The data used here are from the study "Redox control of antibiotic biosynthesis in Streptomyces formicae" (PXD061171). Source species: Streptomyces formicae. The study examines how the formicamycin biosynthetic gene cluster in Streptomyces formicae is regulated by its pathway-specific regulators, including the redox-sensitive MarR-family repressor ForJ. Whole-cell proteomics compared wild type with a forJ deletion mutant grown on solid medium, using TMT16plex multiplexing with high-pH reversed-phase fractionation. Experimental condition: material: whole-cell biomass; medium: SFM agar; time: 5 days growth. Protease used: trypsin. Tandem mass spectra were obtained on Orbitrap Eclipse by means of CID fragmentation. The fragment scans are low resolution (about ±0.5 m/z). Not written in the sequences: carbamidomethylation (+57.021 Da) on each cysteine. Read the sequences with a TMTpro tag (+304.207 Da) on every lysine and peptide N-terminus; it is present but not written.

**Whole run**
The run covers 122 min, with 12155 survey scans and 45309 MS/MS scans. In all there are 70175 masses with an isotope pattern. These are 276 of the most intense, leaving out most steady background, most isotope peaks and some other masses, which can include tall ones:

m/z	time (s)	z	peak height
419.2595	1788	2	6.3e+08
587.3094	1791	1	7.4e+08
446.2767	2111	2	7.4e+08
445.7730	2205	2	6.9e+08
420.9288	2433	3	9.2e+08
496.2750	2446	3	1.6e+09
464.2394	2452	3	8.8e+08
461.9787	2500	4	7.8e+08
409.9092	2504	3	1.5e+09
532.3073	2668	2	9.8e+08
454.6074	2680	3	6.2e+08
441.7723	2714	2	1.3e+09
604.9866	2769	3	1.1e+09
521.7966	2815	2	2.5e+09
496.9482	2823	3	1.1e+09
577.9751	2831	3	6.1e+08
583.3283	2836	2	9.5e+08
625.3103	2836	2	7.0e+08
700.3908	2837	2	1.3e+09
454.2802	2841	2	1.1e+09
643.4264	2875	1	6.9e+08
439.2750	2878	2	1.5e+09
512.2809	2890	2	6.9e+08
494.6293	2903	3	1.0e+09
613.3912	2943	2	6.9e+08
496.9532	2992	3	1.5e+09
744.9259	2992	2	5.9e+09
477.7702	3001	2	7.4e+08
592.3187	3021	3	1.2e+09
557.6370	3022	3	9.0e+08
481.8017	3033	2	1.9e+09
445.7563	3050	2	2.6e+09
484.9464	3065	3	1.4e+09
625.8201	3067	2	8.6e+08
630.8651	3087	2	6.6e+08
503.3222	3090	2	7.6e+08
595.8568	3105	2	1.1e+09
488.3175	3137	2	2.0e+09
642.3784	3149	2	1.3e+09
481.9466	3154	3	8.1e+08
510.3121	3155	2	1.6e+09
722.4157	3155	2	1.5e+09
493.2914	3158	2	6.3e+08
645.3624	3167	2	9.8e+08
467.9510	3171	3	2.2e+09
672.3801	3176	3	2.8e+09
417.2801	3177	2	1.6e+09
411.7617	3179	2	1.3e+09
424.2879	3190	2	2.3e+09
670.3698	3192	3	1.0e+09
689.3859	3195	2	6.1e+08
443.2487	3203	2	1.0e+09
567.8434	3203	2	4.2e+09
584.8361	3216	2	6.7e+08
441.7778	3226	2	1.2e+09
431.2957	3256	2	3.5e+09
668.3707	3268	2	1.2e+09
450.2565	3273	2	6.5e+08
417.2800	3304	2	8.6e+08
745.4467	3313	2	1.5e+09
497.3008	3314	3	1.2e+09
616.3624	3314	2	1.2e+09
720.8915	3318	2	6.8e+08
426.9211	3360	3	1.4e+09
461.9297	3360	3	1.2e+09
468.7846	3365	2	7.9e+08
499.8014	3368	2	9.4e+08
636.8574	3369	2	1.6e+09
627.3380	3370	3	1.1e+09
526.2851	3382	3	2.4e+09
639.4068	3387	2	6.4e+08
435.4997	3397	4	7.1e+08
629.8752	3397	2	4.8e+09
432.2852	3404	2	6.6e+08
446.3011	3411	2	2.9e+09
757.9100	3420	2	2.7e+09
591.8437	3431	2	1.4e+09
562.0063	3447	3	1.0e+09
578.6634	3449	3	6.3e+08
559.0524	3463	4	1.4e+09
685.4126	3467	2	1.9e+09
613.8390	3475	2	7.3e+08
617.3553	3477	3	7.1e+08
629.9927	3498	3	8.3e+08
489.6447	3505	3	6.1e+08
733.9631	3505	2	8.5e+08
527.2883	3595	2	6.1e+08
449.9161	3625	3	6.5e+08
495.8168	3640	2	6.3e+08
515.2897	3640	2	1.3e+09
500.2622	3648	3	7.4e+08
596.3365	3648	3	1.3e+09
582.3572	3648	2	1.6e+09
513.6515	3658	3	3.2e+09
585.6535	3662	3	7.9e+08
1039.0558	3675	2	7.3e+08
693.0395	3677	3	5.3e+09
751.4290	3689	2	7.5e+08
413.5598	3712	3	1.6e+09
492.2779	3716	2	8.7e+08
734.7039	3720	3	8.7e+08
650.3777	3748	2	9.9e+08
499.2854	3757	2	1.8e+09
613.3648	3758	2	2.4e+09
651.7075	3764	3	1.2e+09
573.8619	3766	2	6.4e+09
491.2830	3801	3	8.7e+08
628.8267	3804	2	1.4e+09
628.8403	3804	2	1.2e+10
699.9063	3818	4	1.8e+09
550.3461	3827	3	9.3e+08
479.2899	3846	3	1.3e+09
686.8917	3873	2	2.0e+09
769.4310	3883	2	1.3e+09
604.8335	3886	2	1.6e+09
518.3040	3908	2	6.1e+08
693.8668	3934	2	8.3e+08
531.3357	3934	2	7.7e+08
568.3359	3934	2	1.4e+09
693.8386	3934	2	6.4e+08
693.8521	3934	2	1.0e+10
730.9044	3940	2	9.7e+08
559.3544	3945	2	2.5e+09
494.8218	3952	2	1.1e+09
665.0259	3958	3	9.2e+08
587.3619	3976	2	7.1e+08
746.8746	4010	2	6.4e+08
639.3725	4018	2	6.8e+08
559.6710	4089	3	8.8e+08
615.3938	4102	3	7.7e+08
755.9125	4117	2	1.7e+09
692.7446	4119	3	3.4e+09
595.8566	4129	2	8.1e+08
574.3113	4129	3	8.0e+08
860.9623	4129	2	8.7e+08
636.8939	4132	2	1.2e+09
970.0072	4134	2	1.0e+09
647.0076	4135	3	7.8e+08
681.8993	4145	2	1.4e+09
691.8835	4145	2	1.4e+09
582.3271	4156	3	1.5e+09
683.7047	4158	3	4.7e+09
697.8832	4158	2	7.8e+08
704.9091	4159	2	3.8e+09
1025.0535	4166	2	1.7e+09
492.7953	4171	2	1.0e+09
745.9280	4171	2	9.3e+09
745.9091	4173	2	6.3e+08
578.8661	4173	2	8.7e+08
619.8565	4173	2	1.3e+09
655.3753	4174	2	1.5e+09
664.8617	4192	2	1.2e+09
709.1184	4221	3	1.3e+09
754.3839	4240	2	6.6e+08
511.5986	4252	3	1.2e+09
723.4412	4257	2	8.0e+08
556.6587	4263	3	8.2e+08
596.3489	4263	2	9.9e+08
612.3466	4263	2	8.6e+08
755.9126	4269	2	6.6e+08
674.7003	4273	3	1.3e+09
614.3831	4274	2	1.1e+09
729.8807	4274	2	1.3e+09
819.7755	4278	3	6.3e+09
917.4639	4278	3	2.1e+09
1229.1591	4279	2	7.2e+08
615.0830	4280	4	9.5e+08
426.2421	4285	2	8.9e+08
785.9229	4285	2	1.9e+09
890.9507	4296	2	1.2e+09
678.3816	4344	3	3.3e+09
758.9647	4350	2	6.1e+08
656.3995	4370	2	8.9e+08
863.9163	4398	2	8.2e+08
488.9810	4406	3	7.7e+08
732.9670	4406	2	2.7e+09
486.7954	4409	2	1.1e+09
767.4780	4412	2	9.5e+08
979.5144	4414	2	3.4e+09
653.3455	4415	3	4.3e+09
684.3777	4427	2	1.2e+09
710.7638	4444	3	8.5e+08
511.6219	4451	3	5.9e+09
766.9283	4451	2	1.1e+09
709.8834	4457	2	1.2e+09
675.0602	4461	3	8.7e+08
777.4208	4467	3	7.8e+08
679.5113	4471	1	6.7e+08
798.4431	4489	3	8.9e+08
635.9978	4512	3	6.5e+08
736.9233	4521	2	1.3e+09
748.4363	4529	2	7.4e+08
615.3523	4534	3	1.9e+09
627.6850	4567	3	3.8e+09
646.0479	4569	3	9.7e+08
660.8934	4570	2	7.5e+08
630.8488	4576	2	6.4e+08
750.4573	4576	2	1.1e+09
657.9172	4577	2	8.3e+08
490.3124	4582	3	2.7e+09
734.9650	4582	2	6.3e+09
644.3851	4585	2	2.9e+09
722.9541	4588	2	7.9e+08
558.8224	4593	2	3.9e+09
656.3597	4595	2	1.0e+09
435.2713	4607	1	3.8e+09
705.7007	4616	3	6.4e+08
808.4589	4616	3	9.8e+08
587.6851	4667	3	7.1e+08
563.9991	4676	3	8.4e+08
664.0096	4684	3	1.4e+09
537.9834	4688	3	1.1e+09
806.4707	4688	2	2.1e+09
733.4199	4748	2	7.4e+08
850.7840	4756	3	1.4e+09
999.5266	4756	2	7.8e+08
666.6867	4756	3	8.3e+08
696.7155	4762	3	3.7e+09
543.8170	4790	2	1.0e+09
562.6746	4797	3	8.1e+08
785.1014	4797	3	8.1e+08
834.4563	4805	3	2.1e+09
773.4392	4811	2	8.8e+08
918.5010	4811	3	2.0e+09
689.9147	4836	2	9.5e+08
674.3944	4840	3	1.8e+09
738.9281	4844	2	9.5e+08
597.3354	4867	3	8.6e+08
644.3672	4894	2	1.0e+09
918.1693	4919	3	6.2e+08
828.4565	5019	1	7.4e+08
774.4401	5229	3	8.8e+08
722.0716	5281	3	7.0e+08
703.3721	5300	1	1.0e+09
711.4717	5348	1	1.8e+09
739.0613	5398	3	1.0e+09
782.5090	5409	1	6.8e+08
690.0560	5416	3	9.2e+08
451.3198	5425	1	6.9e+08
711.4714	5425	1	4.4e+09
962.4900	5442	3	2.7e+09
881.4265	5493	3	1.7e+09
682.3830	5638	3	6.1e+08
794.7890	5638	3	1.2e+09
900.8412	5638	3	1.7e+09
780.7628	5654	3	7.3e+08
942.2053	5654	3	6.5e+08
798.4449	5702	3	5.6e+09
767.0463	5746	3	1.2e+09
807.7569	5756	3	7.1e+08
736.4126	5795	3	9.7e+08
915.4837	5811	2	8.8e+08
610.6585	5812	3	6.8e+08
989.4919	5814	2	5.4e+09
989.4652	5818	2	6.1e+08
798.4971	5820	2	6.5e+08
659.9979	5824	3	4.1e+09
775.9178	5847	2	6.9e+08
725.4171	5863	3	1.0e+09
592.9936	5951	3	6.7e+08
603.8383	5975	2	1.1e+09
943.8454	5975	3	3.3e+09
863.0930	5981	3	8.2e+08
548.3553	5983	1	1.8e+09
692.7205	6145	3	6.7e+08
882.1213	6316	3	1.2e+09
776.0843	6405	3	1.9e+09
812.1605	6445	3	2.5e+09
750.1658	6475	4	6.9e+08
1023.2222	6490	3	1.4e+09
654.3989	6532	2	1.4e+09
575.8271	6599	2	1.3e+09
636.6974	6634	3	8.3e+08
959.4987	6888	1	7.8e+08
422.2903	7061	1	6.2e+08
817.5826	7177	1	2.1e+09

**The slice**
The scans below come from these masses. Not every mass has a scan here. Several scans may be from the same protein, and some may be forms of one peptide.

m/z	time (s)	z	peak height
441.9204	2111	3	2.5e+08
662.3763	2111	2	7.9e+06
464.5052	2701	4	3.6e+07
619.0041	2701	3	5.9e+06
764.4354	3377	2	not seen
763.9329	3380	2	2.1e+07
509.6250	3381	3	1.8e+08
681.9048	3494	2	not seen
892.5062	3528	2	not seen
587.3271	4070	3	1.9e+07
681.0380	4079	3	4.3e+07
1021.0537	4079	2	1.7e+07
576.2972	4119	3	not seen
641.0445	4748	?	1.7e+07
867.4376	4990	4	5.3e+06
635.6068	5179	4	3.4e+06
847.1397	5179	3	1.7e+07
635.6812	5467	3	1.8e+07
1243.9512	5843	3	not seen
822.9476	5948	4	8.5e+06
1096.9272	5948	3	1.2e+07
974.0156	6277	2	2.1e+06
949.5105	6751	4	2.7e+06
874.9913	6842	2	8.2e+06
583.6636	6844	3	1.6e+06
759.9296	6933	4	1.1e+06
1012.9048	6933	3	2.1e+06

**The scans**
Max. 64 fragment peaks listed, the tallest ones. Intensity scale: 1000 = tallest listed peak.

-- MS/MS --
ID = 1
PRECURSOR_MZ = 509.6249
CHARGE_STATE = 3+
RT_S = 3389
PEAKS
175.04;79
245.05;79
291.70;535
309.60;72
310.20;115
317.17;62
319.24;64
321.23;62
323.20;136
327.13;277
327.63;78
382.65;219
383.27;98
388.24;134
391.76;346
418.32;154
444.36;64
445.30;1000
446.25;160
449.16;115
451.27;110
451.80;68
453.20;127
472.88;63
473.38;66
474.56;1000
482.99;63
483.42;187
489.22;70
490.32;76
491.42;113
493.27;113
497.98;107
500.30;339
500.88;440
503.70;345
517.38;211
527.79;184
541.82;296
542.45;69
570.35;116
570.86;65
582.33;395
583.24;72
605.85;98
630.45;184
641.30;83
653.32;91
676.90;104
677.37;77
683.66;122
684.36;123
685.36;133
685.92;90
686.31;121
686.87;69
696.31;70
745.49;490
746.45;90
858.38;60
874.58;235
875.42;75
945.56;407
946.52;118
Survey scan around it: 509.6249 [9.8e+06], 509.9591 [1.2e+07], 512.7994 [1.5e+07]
Candidate peptides:
- IVLDEAHGAAAR (prob. 99%)
Protein: Phosphoglucosamine mutase (glmM, A0A291QEC1)
Peaks accounted for: 175.04 is y1, 291.70 is y6++, 317.17 is y3, 327.13 is y7++, 388.24 is y4, 391.76 is y8++, 418.32 is b1, 445.30 is y5, 446.25 is y5 13C, 449.16 is y9++, 473.38 is b6++, 503.70 is precursor-H2O+++, 517.38 is b2, 541.82 is b7++, 570.35 is b8++, 582.33 is y6, 583.24 is y6 13C, 605.85 is b9++, 630.45 is b3, 641.30 is b10++, 653.32 is y7, 676.90 is b11++, 745.49 is b4, 746.45 is b4 13C, 874.58 is b5, 875.42 is b5 13C, 945.56 is b6, 946.52 is b6 13C

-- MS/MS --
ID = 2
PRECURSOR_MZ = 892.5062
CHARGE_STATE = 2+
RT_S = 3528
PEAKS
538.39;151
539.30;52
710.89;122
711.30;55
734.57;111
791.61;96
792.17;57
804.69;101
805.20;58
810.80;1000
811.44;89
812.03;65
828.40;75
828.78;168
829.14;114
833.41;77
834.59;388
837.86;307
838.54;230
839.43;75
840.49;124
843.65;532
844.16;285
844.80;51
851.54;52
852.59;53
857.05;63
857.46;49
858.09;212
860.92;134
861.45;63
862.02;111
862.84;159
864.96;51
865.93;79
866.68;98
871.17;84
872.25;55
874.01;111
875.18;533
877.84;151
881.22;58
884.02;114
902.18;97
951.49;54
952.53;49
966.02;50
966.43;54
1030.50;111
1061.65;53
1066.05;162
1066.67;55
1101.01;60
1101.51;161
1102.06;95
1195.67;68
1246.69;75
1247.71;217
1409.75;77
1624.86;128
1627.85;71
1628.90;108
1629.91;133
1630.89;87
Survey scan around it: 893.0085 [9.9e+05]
Candidate peptides:
- ATINEINADSK (prob. 35%)
Protein: Transcription termination/antitermination protein NusG (nusG, A0ABY3WH70), if the peptide is right
Peaks accounted for: 538.39 is y2, 539.30 is y2 13C, 833.41 is b5, 838.54 is y5, 839.43 is y5 13C, 951.49 is y6, 1246.69 is b9

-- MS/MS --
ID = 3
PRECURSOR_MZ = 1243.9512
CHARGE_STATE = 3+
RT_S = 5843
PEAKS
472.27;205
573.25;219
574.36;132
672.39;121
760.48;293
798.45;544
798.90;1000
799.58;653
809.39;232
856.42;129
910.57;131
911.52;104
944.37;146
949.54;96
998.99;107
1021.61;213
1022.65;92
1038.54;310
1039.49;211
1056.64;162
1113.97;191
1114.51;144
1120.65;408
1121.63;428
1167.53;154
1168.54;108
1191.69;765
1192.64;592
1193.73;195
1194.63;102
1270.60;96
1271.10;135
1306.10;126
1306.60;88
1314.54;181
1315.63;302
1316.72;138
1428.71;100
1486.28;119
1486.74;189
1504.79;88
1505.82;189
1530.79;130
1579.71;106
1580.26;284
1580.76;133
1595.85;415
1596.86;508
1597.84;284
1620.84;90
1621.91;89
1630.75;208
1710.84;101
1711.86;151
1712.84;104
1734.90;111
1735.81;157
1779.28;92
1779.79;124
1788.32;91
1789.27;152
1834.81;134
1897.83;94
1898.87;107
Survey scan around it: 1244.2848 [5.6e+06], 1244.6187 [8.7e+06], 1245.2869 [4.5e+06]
Candidate peptides:
- AVLGDFNVAPTDDDVWDPALFEGATHVTPAER (prob. 99%)
Protein: Exodeoxyribonuclease III (KY5_6655, A0A291QJP9)
Peaks accounted for: 472.27 is y4, 573.25 is y5, 672.39 is y6, 760.48 is b5, 798.90 is y15++, 809.39 is y7, 856.42 is y16++, 910.57 is y8, 998.99 is y18++, 1021.61 is b7, 1022.65 is b7 13C, 1038.54 is y10, 1039.49 is y10 13C, 1113.97 is y20++, 1120.65 is b8, 1167.53 is y11, 1168.54 is y11 13C, 1191.69 is b9, 1192.64 is b9 13C, 1306.10 is y24++, 1314.54 is y12, 1486.74 is b12-H2O, 1504.79 is b12, 1579.71 is b27++, 1595.85 is y15, 1596.86 is y15 13C, 1620.84 is b28-H2O++, 1710.84 is y16, 1734.90 is b14

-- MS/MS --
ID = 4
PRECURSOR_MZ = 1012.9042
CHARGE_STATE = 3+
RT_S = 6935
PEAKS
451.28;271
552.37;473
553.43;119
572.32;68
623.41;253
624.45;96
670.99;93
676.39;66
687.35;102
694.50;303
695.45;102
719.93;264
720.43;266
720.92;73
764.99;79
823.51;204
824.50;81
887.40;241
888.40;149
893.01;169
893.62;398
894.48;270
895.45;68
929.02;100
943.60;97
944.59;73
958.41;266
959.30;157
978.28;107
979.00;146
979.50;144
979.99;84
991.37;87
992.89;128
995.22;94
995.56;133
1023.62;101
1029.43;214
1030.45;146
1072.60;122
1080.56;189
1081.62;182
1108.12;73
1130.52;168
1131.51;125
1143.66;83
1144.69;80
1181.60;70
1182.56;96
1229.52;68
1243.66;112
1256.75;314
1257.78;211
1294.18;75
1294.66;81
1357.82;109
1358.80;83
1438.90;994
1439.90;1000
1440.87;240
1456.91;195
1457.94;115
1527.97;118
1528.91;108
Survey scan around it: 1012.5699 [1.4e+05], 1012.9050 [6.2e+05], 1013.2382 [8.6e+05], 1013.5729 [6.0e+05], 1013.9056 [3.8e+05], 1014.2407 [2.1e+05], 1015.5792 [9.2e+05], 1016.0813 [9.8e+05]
Candidate peptides:
- AIIELVEALTVAQEATGEAEAATK (prob. 99%)
Protein: Large ribosomal subunit protein bL17 (rplQ, A0A291QDQ5)
Peaks accounted for: 451.28 is y1, 552.37 is y2, 553.43 is y2 13C, 572.32 is b8++, 623.41 is y3, 624.45 is y3 13C, 676.39 is y4-H2O, 694.50 is y4, 695.45 is y4 13C, 823.51 is y5, 824.50 is y5 13C, 893.01 is b14++, 894.48 is y6, 895.45 is y6 13C, 929.02 is b15++, 943.60 is b6, 944.59 is b6 13C, 979.00 is b16++, 1023.62 is y7, 1080.56 is y8, 1143.66 is b8, 1181.60 is y9, 1243.66 is b22++, 1256.75 is b9, 1257.78 is b9 13C, 1294.18 is b23++, 1357.82 is b10, 1358.80 is b10 13C, 1438.90 is b11-H2O, 1456.91 is b11, 1457.94 is b11 13C, 1527.97 is b12, 1528.91 is b12 13C

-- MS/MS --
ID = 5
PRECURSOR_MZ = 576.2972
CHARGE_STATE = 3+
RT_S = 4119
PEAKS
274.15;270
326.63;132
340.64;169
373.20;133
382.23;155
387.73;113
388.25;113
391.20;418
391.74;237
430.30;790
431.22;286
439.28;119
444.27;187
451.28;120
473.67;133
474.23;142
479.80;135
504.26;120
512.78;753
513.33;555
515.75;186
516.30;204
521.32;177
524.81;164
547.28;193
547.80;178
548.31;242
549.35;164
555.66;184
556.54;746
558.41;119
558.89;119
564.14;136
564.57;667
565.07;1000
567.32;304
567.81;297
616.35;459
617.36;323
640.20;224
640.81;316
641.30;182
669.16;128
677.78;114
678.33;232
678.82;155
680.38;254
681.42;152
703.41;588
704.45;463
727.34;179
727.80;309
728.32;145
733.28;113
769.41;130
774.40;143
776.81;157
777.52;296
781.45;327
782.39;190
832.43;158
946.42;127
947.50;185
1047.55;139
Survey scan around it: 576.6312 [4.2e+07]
Candidate peptides:
- M(ox)DLTNESWGVVR (prob. 99%)
Protein: Transcription termination/antitermination protein NusG (nusG, A0ABY3WH70)
Peaks accounted for: 274.15 is y2, 373.20 is y3, 430.30 is y4, 431.22 is y4 13C, 474.23 is y8++, 512.78 is b6++, 556.54 is b7++, 567.32 is b2, 616.35 is y5, 677.78 is b9++, 680.38 is b3, 703.41 is y6, 727.80 is b10++, 776.81 is b11++, 781.45 is b4, 782.39 is b4 13C, 832.43 is y7, 946.42 is y8, 1047.55 is y9

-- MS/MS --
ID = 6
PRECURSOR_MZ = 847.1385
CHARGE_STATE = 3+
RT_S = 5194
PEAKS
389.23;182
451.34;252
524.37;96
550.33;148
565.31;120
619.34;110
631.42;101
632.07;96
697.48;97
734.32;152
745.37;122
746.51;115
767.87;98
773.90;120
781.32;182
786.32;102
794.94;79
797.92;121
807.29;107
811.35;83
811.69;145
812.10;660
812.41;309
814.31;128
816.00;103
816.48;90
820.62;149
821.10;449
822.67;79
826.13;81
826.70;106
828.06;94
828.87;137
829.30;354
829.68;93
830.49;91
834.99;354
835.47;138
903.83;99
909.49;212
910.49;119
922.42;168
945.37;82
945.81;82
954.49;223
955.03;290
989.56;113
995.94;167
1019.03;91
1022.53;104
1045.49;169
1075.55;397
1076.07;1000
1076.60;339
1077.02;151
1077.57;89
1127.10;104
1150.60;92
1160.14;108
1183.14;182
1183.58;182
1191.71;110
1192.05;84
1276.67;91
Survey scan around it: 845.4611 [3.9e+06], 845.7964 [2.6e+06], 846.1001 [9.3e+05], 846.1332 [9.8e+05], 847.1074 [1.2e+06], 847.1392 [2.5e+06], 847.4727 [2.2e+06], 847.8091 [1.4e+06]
Candidate peptides:
- IITIEDSAELQLQQEHVIR (prob. 99%)
Protein: Type II/IV secretion system ATP hydrolase TadA/VirB11/CpaF, TadA subfamily (KY5_5140, A0A291QF25)
Peaks accounted for: 524.37 is y4, 745.37 is b4, 781.32 is y6, 816.00 is b12++, 909.49 is y7, 910.49 is y7 13C, 954.49 is y16++, 989.56 is b6, 1022.53 is y8, 1150.60 is y9, 1183.14 is b18++, 1276.67 is b9

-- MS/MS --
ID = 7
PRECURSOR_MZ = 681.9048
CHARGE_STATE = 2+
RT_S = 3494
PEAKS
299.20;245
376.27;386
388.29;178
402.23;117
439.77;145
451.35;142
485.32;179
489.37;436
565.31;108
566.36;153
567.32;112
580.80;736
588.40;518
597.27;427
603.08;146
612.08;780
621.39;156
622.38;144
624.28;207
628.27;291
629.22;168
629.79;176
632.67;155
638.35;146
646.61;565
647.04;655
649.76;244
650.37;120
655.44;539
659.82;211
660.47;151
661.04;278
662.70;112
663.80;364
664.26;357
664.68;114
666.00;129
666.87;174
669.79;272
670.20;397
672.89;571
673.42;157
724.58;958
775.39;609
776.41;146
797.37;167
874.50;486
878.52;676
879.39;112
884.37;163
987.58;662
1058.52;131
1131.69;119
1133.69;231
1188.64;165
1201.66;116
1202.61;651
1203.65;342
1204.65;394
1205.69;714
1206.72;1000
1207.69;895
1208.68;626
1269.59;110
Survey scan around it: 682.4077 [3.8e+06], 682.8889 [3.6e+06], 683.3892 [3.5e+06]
Candidate peptides:
- ALVTGGASGIGR (prob. 99%)
Protein: 2-keto-3-deoxy-L-fuconate dehydrogenase (KY5_7393, A0A291QL38)
Peaks accounted for: 376.27 is b1, 388.29 is y9++, 402.23 is y4, 489.37 is b2 or y5, 588.40 is b3, 672.89 is precursor-H2O++, 775.39 is y9, 776.41 is y9 13C, 874.50 is y10, 987.58 is y11, 1131.69 is b10, 1188.64 is b11

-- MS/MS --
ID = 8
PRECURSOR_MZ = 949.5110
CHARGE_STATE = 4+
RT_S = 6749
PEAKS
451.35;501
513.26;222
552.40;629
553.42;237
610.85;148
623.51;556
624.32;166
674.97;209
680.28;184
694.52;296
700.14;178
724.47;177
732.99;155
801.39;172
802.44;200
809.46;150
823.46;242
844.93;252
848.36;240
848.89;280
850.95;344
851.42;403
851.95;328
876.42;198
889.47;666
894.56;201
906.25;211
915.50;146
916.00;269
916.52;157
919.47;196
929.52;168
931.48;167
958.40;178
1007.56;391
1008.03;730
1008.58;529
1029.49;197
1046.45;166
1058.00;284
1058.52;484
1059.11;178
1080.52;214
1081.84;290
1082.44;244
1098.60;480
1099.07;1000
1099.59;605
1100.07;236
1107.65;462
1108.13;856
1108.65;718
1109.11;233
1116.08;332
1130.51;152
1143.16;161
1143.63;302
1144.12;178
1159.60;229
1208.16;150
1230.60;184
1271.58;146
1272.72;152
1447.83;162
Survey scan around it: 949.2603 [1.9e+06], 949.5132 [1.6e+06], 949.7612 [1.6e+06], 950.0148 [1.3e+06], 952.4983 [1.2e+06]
Candidate peptides:
- RGDNAPM(ox)AIIELVEALTVAQEATGEAEAATK via the M+1 peak (prob. 95%)
Protein: Large ribosomal subunit protein bL17 (rplQ, A0A291QDQ5)
Peaks accounted for: 451.35 is y1, 552.40 is y2, 553.42 is y2 13C, 623.51 is y3, 624.32 is y3 13C, 694.52 is y4, 801.39 is b5-NH3 or b12++, 823.46 is y5, 851.42 is b13++, 894.56 is y6, 915.50 is b6, 1008.03 is b16++, 1058.52 is b17++, 1080.52 is y8, 1098.60 is b18-H2O++, 1107.65 is b18++, 1143.16 is b19++, 1271.58 is b21++

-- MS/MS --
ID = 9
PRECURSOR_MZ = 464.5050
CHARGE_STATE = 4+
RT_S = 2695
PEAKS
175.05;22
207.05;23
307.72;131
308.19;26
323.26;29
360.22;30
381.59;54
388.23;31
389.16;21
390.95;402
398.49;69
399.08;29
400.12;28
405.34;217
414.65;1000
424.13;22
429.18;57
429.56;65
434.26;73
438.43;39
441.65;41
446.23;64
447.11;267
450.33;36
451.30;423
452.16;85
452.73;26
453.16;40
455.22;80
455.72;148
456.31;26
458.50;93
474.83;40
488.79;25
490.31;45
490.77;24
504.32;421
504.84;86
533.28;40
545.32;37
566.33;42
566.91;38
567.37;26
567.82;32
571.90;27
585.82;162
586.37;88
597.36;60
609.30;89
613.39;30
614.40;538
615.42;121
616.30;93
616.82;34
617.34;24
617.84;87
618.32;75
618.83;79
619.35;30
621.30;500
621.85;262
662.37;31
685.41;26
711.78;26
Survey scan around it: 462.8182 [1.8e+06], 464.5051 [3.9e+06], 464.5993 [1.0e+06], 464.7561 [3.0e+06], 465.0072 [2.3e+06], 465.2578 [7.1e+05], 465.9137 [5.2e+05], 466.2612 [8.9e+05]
Candidate peptides:
- EVEHAHYAYK (prob. 99%)
Protein: Exodeoxyribonuclease III (KY5_6655, A0A291QJP9)
Peaks accounted for: 307.72 is y2++, 390.95 is b7+++, 414.65 is b8+++, 451.30 is y1, 452.16 is y1 13C, 504.32 is b6++, 533.28 is b2, 585.82 is b7++, 614.40 is y2, 615.42 is y2 13C, 621.30 is b8++, 662.37 is b3, 685.41 is y3

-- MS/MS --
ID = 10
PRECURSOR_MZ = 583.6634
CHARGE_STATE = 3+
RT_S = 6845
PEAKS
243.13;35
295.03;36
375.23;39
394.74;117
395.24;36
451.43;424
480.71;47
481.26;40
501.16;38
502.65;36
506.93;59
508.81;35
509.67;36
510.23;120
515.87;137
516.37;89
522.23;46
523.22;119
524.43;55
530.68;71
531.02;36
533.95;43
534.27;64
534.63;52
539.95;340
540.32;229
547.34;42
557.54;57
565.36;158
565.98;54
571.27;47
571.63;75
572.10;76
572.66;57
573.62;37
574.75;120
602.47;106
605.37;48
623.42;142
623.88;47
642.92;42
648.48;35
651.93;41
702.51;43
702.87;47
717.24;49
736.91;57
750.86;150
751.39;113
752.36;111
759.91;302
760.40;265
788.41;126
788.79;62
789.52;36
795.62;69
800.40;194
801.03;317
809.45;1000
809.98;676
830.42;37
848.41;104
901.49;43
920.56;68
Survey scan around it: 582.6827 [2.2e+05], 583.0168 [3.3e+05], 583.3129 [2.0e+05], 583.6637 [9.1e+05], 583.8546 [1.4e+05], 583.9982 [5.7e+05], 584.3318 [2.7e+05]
Candidate peptides:
- LLAWLENTGTDVL (prob. 90%)
Protein: Exodeoxyribonuclease III (KY5_6655, A0A291QJP9)
Peaks accounted for: 394.74 is b4++, 451.43 is b5++, 515.87 is b6++, 602.47 is b3, 605.37 is y6, 623.42 is b8++, 750.86 is b11-H2O++, 759.91 is b11++, 788.41 is b4, 800.40 is b12-H2O++, 809.45 is b12++, 848.41 is y8, 901.49 is b5

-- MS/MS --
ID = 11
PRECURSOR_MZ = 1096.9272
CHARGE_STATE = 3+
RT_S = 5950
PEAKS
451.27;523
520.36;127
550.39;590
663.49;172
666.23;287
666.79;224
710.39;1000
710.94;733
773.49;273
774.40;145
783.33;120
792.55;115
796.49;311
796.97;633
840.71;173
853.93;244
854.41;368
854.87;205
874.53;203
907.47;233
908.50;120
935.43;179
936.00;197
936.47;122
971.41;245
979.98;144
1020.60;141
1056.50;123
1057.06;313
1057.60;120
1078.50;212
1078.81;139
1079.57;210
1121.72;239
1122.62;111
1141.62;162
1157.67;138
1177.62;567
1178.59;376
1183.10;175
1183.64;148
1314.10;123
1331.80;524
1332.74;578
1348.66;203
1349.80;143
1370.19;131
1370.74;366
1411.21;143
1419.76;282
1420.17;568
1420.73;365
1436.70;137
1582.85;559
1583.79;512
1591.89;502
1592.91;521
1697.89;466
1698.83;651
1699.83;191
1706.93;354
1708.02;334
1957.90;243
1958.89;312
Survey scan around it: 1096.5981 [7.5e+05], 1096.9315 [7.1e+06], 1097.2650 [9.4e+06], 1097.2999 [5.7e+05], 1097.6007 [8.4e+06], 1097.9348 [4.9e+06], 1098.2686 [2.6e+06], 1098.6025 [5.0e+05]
Candidate peptides:
- NTPGVTGFVGNAYDPYPLTLDEIVK (prob. 99%)
Protein: Transcription termination/antitermination protein NusG (nusG, A0ABY3WH70)
Peaks accounted for: 451.27 is y1, 520.36 is b2, 550.39 is y2, 663.49 is y3, 710.39 is b12++, 773.49 is b5, 774.40 is b5 13C, 792.55 is y4, 796.49 is y11++, 840.71 is b14-H2O++, 854.41 is y12++, 874.53 is b6, 907.47 is y5, 908.50 is y5 13C, 936.00 is y13++, 971.41 is y14++, 979.98 is b16++, 1020.60 is y6, 1056.50 is y16++, 1078.50 is b8, 1121.72 is y7, 1122.62 is y7 13C, 1177.62 is b9, 1178.59 is b9 13C, 1183.10 is b20-H2O++ or b20-NH3++, 1314.10 is b22++, 1331.80 is y9, 1348.66 is b11, 1349.80 is b11 13C, 1370.19 is b23++, 1411.21 is b24-H2O++ or b24-NH3++, 1419.76 is b12, 1420.17 is b24++, 1582.85 is b13, 1583.79 is b13 13C, 1591.89 is y11, 1592.91 is y11 13C, 1697.89 is b14, 1706.93 is y12, 1708.02 is y12 13C, 1957.90 is b16, 1958.89 is b16 13C

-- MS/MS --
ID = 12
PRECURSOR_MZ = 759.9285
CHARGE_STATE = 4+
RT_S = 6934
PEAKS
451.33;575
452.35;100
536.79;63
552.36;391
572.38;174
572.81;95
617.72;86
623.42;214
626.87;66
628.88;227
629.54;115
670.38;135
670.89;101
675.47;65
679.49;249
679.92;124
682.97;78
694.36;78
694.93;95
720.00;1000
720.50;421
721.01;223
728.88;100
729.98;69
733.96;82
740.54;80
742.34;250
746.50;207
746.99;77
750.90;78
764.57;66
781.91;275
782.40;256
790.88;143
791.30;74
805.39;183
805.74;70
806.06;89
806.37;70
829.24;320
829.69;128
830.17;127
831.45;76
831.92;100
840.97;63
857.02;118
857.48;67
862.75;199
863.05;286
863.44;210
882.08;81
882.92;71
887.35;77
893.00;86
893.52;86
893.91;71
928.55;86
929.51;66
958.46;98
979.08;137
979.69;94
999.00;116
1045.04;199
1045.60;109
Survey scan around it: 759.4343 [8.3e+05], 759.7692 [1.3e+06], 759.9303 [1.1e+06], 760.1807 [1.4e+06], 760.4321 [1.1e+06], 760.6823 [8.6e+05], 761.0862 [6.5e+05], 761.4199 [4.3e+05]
The same neutral mass as scan 4, at another charge and at about the same time. Recurring here: that scan's b14++, b15++, b16++, y1, y2, y3 and y4.
Candidate peptides:
- AIIELVEALTVAQEATGEAEAATK (prob. 90%)
Protein: Large ribosomal subunit protein bL17 (rplQ, A0A291QDQ5)
Peaks accounted for: 451.33 is y1, 452.35 is y1 13C, 552.36 is y2, 623.42 is y3, 626.87 is y10++, 694.36 is y4, 764.57 is b12++, 790.88 is y13++, 893.00 is b14++, 928.55 is b15++, 979.08 is b16++

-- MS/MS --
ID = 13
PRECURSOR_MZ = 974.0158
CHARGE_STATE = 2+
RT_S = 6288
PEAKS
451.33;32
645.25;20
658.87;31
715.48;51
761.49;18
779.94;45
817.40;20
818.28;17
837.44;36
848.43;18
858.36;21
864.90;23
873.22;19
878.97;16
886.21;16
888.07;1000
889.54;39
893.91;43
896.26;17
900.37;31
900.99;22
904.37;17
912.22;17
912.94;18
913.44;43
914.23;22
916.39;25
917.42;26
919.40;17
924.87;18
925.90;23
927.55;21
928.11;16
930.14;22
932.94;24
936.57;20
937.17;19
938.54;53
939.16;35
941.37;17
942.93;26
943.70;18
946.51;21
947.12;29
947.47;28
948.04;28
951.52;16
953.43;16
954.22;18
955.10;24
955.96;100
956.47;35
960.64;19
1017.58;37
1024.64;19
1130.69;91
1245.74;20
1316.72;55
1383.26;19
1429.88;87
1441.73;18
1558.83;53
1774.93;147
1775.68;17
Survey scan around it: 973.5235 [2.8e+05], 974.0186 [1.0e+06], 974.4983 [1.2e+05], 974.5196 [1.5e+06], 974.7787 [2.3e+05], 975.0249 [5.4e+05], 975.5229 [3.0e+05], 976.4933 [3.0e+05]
Candidate peptides:
- LETLQGAIDALEDTPG (prob. 50%)
- LETIQGAIDALEDTPG (prob. 50%)
The I/L forms fit the peaks equally well.
Protein: 2-amino-4-hydroxy-6-hydroxymethyldihydropteridine diphosphokinase (KY5_4455c, A0A291QDD3)
Peaks accounted for (first sequence): 761.49 is b4, 888.07 is b14++, 889.54 is b5, 946.51 is b6, 1017.58 is b7, 1130.69 is b8, 1316.72 is b10, 1429.88 is b11, 1558.83 is b12, 1774.93 is b14

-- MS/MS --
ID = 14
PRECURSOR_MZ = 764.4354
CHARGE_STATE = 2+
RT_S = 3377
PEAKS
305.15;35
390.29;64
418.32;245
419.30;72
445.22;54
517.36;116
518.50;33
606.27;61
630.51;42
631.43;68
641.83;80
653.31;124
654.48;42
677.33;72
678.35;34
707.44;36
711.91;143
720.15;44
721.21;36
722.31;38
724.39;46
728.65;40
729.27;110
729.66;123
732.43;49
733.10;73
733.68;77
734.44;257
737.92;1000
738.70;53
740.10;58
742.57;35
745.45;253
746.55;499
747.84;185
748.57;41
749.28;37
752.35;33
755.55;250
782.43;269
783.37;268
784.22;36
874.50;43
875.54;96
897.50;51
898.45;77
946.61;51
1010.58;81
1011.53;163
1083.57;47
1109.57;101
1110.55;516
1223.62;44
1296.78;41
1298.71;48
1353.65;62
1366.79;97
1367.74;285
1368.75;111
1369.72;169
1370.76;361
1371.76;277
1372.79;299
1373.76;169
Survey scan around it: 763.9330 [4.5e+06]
Candidate peptides:
- IVLDEAHGAAAR via the M+1 peak (prob. 98%)
Protein: Phosphoglucosamine mutase (glmM, A0A291QEC1)
Peaks accounted for: 390.29 is a1, 418.32 is b1, 419.30 is b1 13C, 445.22 is y5, 517.36 is b2, 518.50 is b2 13C, 630.51 is b3, 653.31 is y7, 654.48 is y7 13C, 745.45 is b4, 782.43 is y8, 874.50 is b5, 897.50 is y9, 1010.58 is y10, 1109.57 is y11

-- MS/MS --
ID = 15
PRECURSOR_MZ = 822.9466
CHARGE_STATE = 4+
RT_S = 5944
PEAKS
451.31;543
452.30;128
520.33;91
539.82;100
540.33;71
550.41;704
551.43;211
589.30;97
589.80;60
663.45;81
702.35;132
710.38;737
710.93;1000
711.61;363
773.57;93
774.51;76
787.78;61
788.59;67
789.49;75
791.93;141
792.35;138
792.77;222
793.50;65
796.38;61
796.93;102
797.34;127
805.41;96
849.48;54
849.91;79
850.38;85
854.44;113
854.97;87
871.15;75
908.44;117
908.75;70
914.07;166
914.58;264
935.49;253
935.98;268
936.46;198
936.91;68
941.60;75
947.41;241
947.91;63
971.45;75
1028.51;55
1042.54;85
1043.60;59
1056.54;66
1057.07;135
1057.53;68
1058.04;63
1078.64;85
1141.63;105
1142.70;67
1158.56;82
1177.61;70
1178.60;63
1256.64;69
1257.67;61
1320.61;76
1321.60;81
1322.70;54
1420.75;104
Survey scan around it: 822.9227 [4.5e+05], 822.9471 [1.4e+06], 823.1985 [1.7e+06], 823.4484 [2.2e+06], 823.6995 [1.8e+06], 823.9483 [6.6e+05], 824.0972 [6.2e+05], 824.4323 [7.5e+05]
Same neutral mass as scan 11, in a different charge state and at about the same time. The peaks in common include that scan's b12++, y1, y2, y3, y4, y12++, y13++ and y16++.
Candidate peptides:
- NTPGVTGFVGNAYDPYPLTLDEIVK (prob. 99%)
Protein: Transcription termination/antitermination protein NusG (nusG, A0ABY3WH70)
Peaks accounted for: 451.31 is y1, 452.30 is y1 13C, 520.33 is b2, 550.41 is y2, 551.43 is y2 13C, 589.30 is a3 or b9++, 663.45 is y3, 710.38 is b12++, 773.57 is b5, 791.93 is b13++, 792.77 is y4, 849.48 is b14++, 854.44 is y12++, 914.58 is b7-NH3, 935.98 is y13++, 1056.54 is y16++, 1078.64 is b8, 1177.61 is b9, 1178.60 is b9 13C

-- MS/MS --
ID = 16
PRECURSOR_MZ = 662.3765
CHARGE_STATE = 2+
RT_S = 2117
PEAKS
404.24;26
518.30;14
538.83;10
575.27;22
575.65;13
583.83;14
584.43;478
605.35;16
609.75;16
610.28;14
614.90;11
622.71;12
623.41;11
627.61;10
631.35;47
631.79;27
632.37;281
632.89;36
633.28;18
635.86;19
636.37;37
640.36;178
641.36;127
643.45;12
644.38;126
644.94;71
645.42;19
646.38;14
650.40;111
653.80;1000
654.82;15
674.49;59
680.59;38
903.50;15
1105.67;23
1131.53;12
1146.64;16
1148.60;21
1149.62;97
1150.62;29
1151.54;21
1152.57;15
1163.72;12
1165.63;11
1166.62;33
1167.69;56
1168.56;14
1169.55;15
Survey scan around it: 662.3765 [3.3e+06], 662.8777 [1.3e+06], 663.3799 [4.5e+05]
Candidate peptides:
- VNRPGGYTR (prob. 95%)
Protein: Large ribosomal subunit protein bL17 (rplQ, A0A291QDQ5)
Peaks accounted for: 404.24 is b1, 632.37 is y6-H2O, 650.40 is y6, 653.80 is precursor-H2O++, 674.49 is b3, 1149.62 is b8, 1150.62 is b8 13C

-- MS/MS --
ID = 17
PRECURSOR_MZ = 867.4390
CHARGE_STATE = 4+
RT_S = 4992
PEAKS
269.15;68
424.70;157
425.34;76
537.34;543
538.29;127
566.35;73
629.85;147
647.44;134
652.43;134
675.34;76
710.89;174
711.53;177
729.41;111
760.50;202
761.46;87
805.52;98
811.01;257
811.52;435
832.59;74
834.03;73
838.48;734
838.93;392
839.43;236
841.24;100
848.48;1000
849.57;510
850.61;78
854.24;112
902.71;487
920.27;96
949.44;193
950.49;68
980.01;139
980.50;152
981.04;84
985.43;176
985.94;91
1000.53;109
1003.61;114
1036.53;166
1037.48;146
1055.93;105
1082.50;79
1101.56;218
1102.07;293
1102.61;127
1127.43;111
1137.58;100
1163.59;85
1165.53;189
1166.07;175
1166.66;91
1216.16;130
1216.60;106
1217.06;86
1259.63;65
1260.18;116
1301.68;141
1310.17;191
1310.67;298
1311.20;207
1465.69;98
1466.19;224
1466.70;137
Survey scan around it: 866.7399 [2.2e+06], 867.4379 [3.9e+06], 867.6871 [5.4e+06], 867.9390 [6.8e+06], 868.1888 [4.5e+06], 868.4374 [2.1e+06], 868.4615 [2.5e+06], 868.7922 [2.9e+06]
Candidate peptides:
- LASALQDCWAVRPWGGEQTSTPVDPHQR (prob. 99%)
Protein: Endonuclease/exonuclease/phosphatase domain-containing protein (KY5_2110c, A0A291Q6F4)
Peaks accounted for: 269.15 is y4++, 424.70 is y7++, 537.34 is y4, 538.29 is y4 13C, 647.44 is b4, 652.43 is y5, 675.34 is b9++, 760.50 is b5, 761.46 is b5 13C, 838.48 is b12++, 848.48 is y7, 849.57 is y7 13C, 949.44 is y8, 950.49 is y8 13C, 980.50 is b14++, 1003.61 is b7, 1036.53 is y9, 1101.56 is b17++, 1137.58 is y10, 1163.59 is b8, 1165.53 is b18++, 1216.16 is b19++, 1259.63 is b20++, 1310.17 is b21++, 1466.19 is b24++

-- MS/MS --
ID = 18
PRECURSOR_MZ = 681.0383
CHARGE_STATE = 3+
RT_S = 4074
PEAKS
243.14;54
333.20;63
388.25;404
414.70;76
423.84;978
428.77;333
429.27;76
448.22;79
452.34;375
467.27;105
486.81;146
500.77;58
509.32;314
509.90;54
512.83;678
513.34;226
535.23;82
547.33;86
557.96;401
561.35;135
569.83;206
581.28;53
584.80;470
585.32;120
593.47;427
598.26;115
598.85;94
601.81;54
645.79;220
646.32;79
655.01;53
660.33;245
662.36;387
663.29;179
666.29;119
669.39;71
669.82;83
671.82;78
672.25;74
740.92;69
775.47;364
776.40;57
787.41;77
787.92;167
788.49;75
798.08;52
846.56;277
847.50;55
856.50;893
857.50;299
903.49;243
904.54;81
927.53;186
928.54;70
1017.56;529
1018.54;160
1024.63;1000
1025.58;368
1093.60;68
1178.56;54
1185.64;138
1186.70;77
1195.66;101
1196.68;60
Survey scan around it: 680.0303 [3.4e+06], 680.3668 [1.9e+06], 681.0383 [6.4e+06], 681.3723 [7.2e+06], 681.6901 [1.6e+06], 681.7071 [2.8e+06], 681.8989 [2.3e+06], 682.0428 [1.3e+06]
Candidate peptides:
- NGADLAGNPAPVVLDTGR (prob. 99%)
Protein: exo-alpha-sialidase (KY5_2262c, A0A291Q664)
Peaks accounted for: 333.20 is y3, 388.25 is b5++, 423.84 is b6++, 428.77 is y8++, 448.22 is y4, 452.34 is b7++, 509.32 is b8++, 512.83 is y10++, 547.33 is b3, 557.96 is b9++, 561.35 is y5, 569.83 is y11++, 593.47 is b10++, 598.26 is y12++, 660.33 is y6, 662.36 is b4, 663.29 is b4 13C, 740.92 is b13++, 775.47 is b5, 776.40 is b5 13C, 846.56 is b6, 847.50 is b6 13C, 856.50 is y8, 857.50 is y8 13C, 903.49 is b7, 904.54 is b7 13C, 927.53 is y9, 928.54 is y9 13C, 1017.56 is b8, 1018.54 is b8 13C, 1024.63 is y10, 1025.58 is y10 13C, 1185.64 is b10, 1186.70 is b10 13C, 1195.66 is y12, 1196.68 is y12 13C

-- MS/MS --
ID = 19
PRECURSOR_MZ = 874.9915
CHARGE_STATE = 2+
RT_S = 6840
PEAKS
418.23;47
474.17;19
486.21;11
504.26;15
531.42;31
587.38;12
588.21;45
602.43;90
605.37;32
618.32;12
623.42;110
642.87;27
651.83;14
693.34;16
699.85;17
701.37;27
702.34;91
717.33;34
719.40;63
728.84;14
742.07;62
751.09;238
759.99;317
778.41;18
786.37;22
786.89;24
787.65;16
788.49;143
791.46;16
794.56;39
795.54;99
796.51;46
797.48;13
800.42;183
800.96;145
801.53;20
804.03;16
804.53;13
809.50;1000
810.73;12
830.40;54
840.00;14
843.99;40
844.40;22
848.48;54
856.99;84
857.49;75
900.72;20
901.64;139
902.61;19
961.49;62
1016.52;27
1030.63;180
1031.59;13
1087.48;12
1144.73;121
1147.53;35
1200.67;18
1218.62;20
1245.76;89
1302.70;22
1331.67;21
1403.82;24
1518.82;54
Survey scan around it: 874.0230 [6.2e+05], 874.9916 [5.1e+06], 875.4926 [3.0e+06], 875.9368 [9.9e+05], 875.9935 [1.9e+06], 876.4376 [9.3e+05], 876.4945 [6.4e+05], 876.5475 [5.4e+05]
The same neutral mass as scan 10, at another charge and at about the same time. The peaks in common include scan 10's b3, b4, b5, y6 and y8.
Candidate peptides:
- LLAWLENTGTDVL (prob. 99%)
Protein: Exodeoxyribonuclease III (KY5_6655, A0A291QJP9)
Peaks accounted for: 418.23 is b1, 504.26 is y5, 531.42 is b2, 602.43 is b3, 605.37 is y6, 701.37 is y7-H2O, 702.34 is y7-NH3, 719.40 is y7, 788.49 is b4, 830.40 is y8-H2O, 848.48 is y8, 901.64 is b5, 902.61 is b5 13C, 961.49 is y9, 1030.63 is b6, 1031.59 is b6 13C, 1144.73 is b7, 1147.53 is y10, 1218.62 is y11, 1245.76 is b8, 1302.70 is b9, 1331.67 is y12, 1403.82 is b10, 1518.82 is b11

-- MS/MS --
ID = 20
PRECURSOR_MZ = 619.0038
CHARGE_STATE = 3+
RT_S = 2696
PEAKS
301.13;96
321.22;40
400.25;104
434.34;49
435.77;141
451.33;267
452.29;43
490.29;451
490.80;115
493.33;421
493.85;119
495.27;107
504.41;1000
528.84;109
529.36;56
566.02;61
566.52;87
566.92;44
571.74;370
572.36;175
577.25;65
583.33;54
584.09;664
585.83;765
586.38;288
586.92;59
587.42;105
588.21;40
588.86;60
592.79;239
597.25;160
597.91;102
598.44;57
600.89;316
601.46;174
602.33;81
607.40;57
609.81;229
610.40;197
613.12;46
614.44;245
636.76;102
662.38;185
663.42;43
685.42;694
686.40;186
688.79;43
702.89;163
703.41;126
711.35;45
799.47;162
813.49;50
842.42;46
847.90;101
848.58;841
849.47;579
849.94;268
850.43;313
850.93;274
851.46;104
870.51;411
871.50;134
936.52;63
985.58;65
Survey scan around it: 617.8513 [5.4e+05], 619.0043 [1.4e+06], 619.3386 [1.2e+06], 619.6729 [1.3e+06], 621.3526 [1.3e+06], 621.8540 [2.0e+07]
Same neutral mass as scan 9, at another charge and at about the same time. The peaks in common include that scan's b3, b6++, b7++, y1, y2 and y3.
Candidate peptides:
- EVEHAHYAYK (prob. 99%)
Protein: Exodeoxyribonuclease III (KY5_6655, A0A291QJP9)
Peaks accounted for: 400.25 is b4++, 435.77 is b5++, 451.33 is y1, 452.29 is y1 13C, 493.33 is y5++, 495.27 is b6-H2O++, 504.41 is b6++, 528.84 is y6++, 585.83 is b7++, 597.25 is y7++, 614.44 is y2, 662.38 is b3, 663.42 is b3 13C, 685.42 is y3, 686.40 is y3 13C, 711.35 is y9++, 799.47 is b4, 848.58 is y4, 849.47 is y4 13C, 870.51 is b5, 871.50 is b5 13C, 985.58 is y5

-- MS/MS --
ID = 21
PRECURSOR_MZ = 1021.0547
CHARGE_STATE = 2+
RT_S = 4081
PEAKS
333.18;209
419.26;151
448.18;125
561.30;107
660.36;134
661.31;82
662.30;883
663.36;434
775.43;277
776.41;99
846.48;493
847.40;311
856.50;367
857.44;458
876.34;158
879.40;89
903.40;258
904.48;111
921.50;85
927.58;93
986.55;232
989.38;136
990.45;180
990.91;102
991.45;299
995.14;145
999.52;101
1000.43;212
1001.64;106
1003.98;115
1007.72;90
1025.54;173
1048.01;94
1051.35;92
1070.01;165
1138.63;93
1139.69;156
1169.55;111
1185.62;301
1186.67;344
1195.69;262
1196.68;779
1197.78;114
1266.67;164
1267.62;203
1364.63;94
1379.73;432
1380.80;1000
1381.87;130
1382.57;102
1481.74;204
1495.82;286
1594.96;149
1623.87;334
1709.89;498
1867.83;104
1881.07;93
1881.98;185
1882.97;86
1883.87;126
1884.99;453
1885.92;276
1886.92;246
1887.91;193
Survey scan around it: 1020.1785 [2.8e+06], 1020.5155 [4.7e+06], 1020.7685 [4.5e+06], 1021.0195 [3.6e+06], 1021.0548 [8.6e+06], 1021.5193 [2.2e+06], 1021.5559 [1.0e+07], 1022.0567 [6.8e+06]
The same neutral mass as scan 18, at another charge and at about the same time. Recurring here: that scan's b10, y3, y4, y5, y6, y8, y9 and y12.
Candidate peptides:
- NGADLAGNPAPVVLDTGR (prob. 99%)
Protein: exo-alpha-sialidase (KY5_2262c, A0A291Q664)
Peaks accounted for: 333.18 is y3, 419.26 is b1, 448.18 is y4, 561.30 is y5, 660.36 is y6, 662.30 is b4, 663.36 is b4 13C, 775.43 is b5, 776.41 is b5 13C, 846.48 is b6, 847.40 is b6 13C, 856.50 is y8, 903.40 is b7, 904.48 is b7 13C, 927.58 is y9, 999.52 is b8-H2O, 1000.43 is b8-NH3, 1138.63 is y11, 1185.62 is b10, 1195.69 is y12, 1266.67 is y13, 1364.63 is b12-NH3, 1379.73 is y14

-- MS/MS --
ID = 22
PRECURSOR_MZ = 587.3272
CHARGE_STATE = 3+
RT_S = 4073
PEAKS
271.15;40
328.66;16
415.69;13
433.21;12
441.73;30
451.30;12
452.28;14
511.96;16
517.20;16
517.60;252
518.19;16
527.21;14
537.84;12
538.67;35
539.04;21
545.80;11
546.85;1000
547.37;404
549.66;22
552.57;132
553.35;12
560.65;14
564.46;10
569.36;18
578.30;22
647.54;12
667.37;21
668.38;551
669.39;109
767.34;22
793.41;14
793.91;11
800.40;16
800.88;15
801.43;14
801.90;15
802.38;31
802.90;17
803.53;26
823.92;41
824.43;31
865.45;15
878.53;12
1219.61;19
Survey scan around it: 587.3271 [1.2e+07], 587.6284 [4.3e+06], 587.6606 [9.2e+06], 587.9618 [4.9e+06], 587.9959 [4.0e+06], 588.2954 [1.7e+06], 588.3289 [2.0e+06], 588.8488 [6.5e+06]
Candidate peptides:
- FTDPLPEDRPLR (prob. 99%)
Protein: Putative secreted protein (KY5_5248, A0A291QFH5)
Peaks accounted for: 441.73 is y7++, 546.85 is y9++, 552.57 is b7++, 668.38 is b3, 669.39 is b3 13C, 767.34 is y6-H2O

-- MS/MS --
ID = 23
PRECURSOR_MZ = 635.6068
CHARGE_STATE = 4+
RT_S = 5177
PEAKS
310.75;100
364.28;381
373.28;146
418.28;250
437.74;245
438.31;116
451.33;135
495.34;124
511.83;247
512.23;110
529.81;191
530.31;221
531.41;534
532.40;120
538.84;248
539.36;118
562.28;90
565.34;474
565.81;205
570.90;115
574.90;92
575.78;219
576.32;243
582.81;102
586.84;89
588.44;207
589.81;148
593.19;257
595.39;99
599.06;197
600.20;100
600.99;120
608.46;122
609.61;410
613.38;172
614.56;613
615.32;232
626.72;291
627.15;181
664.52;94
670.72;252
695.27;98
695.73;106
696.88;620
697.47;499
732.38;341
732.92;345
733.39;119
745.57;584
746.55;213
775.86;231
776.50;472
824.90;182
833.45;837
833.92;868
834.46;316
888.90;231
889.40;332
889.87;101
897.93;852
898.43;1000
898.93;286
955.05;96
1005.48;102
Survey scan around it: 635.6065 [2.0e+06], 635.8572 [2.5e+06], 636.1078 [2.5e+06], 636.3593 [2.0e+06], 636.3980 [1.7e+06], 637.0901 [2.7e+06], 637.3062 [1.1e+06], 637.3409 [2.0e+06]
Candidate peptides:
- IITIEDSAELQLQQEHVIR (prob. 99%)
Protein: Type II/IV secretion system ATP hydrolase TadA/VirB11/CpaF, TadA subfamily (KY5_5140, A0A291QF25)
Peaks accounted for: 418.28 is b1, 531.41 is b2, 532.40 is b2 13C, 575.78 is y9++, 695.73 is b10++, 696.88 is y11++, 732.38 is y12++, 745.57 is b4, 746.55 is b4 13C, 775.86 is y13++, 833.92 is y14++, 898.43 is y15++, 1005.48 is y17++ or y8-NH3

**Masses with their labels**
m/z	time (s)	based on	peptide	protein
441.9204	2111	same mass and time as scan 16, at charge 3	VNRPGGYTR	rplQ
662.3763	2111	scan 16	VNRPGGYTR	rplQ
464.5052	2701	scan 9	EVEHAHYAYK	Exodeoxyribonuclease III (A0A291QJP9)
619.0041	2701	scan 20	EVEHAHYAYK	Exodeoxyribonuclease III (A0A291QJP9)
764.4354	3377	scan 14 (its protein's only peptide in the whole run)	IVLDEAHGAAAR via the M+1 peak	glmM (rests on one peptide)
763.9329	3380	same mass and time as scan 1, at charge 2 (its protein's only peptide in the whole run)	IVLDEAHGAAAR	glmM (rests on one peptide)
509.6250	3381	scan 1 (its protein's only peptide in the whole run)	IVLDEAHGAAAR	glmM (rests on one peptide)
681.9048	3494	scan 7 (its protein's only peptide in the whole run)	ALVTGGASGIGR	2-keto-3-deoxy-L-fuconate dehydrogenase (A0A291QL38) (rests on one peptide)
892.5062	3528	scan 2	ATINEINADSK (only a guess)	nusG, if the peptide is right
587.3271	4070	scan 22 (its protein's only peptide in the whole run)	FTDPLPEDRPLR	Putative secreted protein (A0A291QFH5) (rests on one peptide)
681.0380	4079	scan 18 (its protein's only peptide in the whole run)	NGADLAGNPAPVVLDTGR	exo-alpha-sialidase (A0A291Q664) (rests on one peptide)
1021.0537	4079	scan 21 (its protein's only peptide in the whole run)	NGADLAGNPAPVVLDTGR	exo-alpha-sialidase (A0A291Q664) (rests on one peptide)
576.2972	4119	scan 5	M(ox)DLTNESWGVVR	nusG
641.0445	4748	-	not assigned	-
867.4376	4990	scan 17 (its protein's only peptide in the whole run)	LASALQDCWAVRPWGGEQTSTPVDPHQR	Endonuclease/exonuclease/phosphatase domain-containing protein (A0A291Q6F4) (rests on one peptide)
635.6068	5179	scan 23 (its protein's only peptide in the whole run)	IITIEDSAELQLQQEHVIR	Type II/IV secretion system ATP hydrolase TadA/VirB11/CpaF, TadA subfamily (A0A291QF25) (rests on one peptide)
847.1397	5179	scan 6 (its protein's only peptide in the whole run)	IITIEDSAELQLQQEHVIR	Type II/IV secretion system ATP hydrolase TadA/VirB11/CpaF, TadA subfamily (A0A291QF25) (rests on one peptide)
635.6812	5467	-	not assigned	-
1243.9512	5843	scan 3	AVLGDFNVAPTDDDVWDPALFEGATHVTPAER	Exodeoxyribonuclease III (A0A291QJP9)
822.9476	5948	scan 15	NTPGVTGFVGNAYDPYPLTLDEIVK	nusG
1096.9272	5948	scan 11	NTPGVTGFVGNAYDPYPLTLDEIVK	nusG
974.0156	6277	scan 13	LETLQGAIDALEDTPG (I or L uncertain)	2-amino-4-hydroxy-6-hydroxymethyldihydropteridine diphosphokinase (A0A291QDD3)
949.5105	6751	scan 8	RGDNAPM(ox)AIIELVEALTVAQEATGEAEAATK via the M+1 peak	rplQ
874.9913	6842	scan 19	LLAWLENTGTDVL	Exodeoxyribonuclease III (A0A291QJP9)
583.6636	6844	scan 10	LLAWLENTGTDVL	Exodeoxyribonuclease III (A0A291QJP9)
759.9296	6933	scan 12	AIIELVEALTVAQEATGEAEAATK	rplQ
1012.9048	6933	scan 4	AIIELVEALTVAQEATGEAEAATK	rplQ

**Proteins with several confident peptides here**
- Scans 3, 9, 10, 19 and 20: 3 peptides of Exodeoxyribonuclease III (KY5_6655, A0A291QJP9). These scans cover residues 18-30, 114-123 and 145-176 of its 259 residues.
- Scans 4, 8, 12 and 16: 3 peptides of Large ribosomal subunit protein bL17 (rplQ, A0A291QDQ5). These scans cover residues 88-96 and 104-134 of its 163 residues.
- Scans 5, 11 and 15: 2 peptides of Transcription termination/antitermination protein NusG (nusG, A0ABY3WH70). These scans cover residues 177-213 of its 300 residues. Scan 2 may belong here too.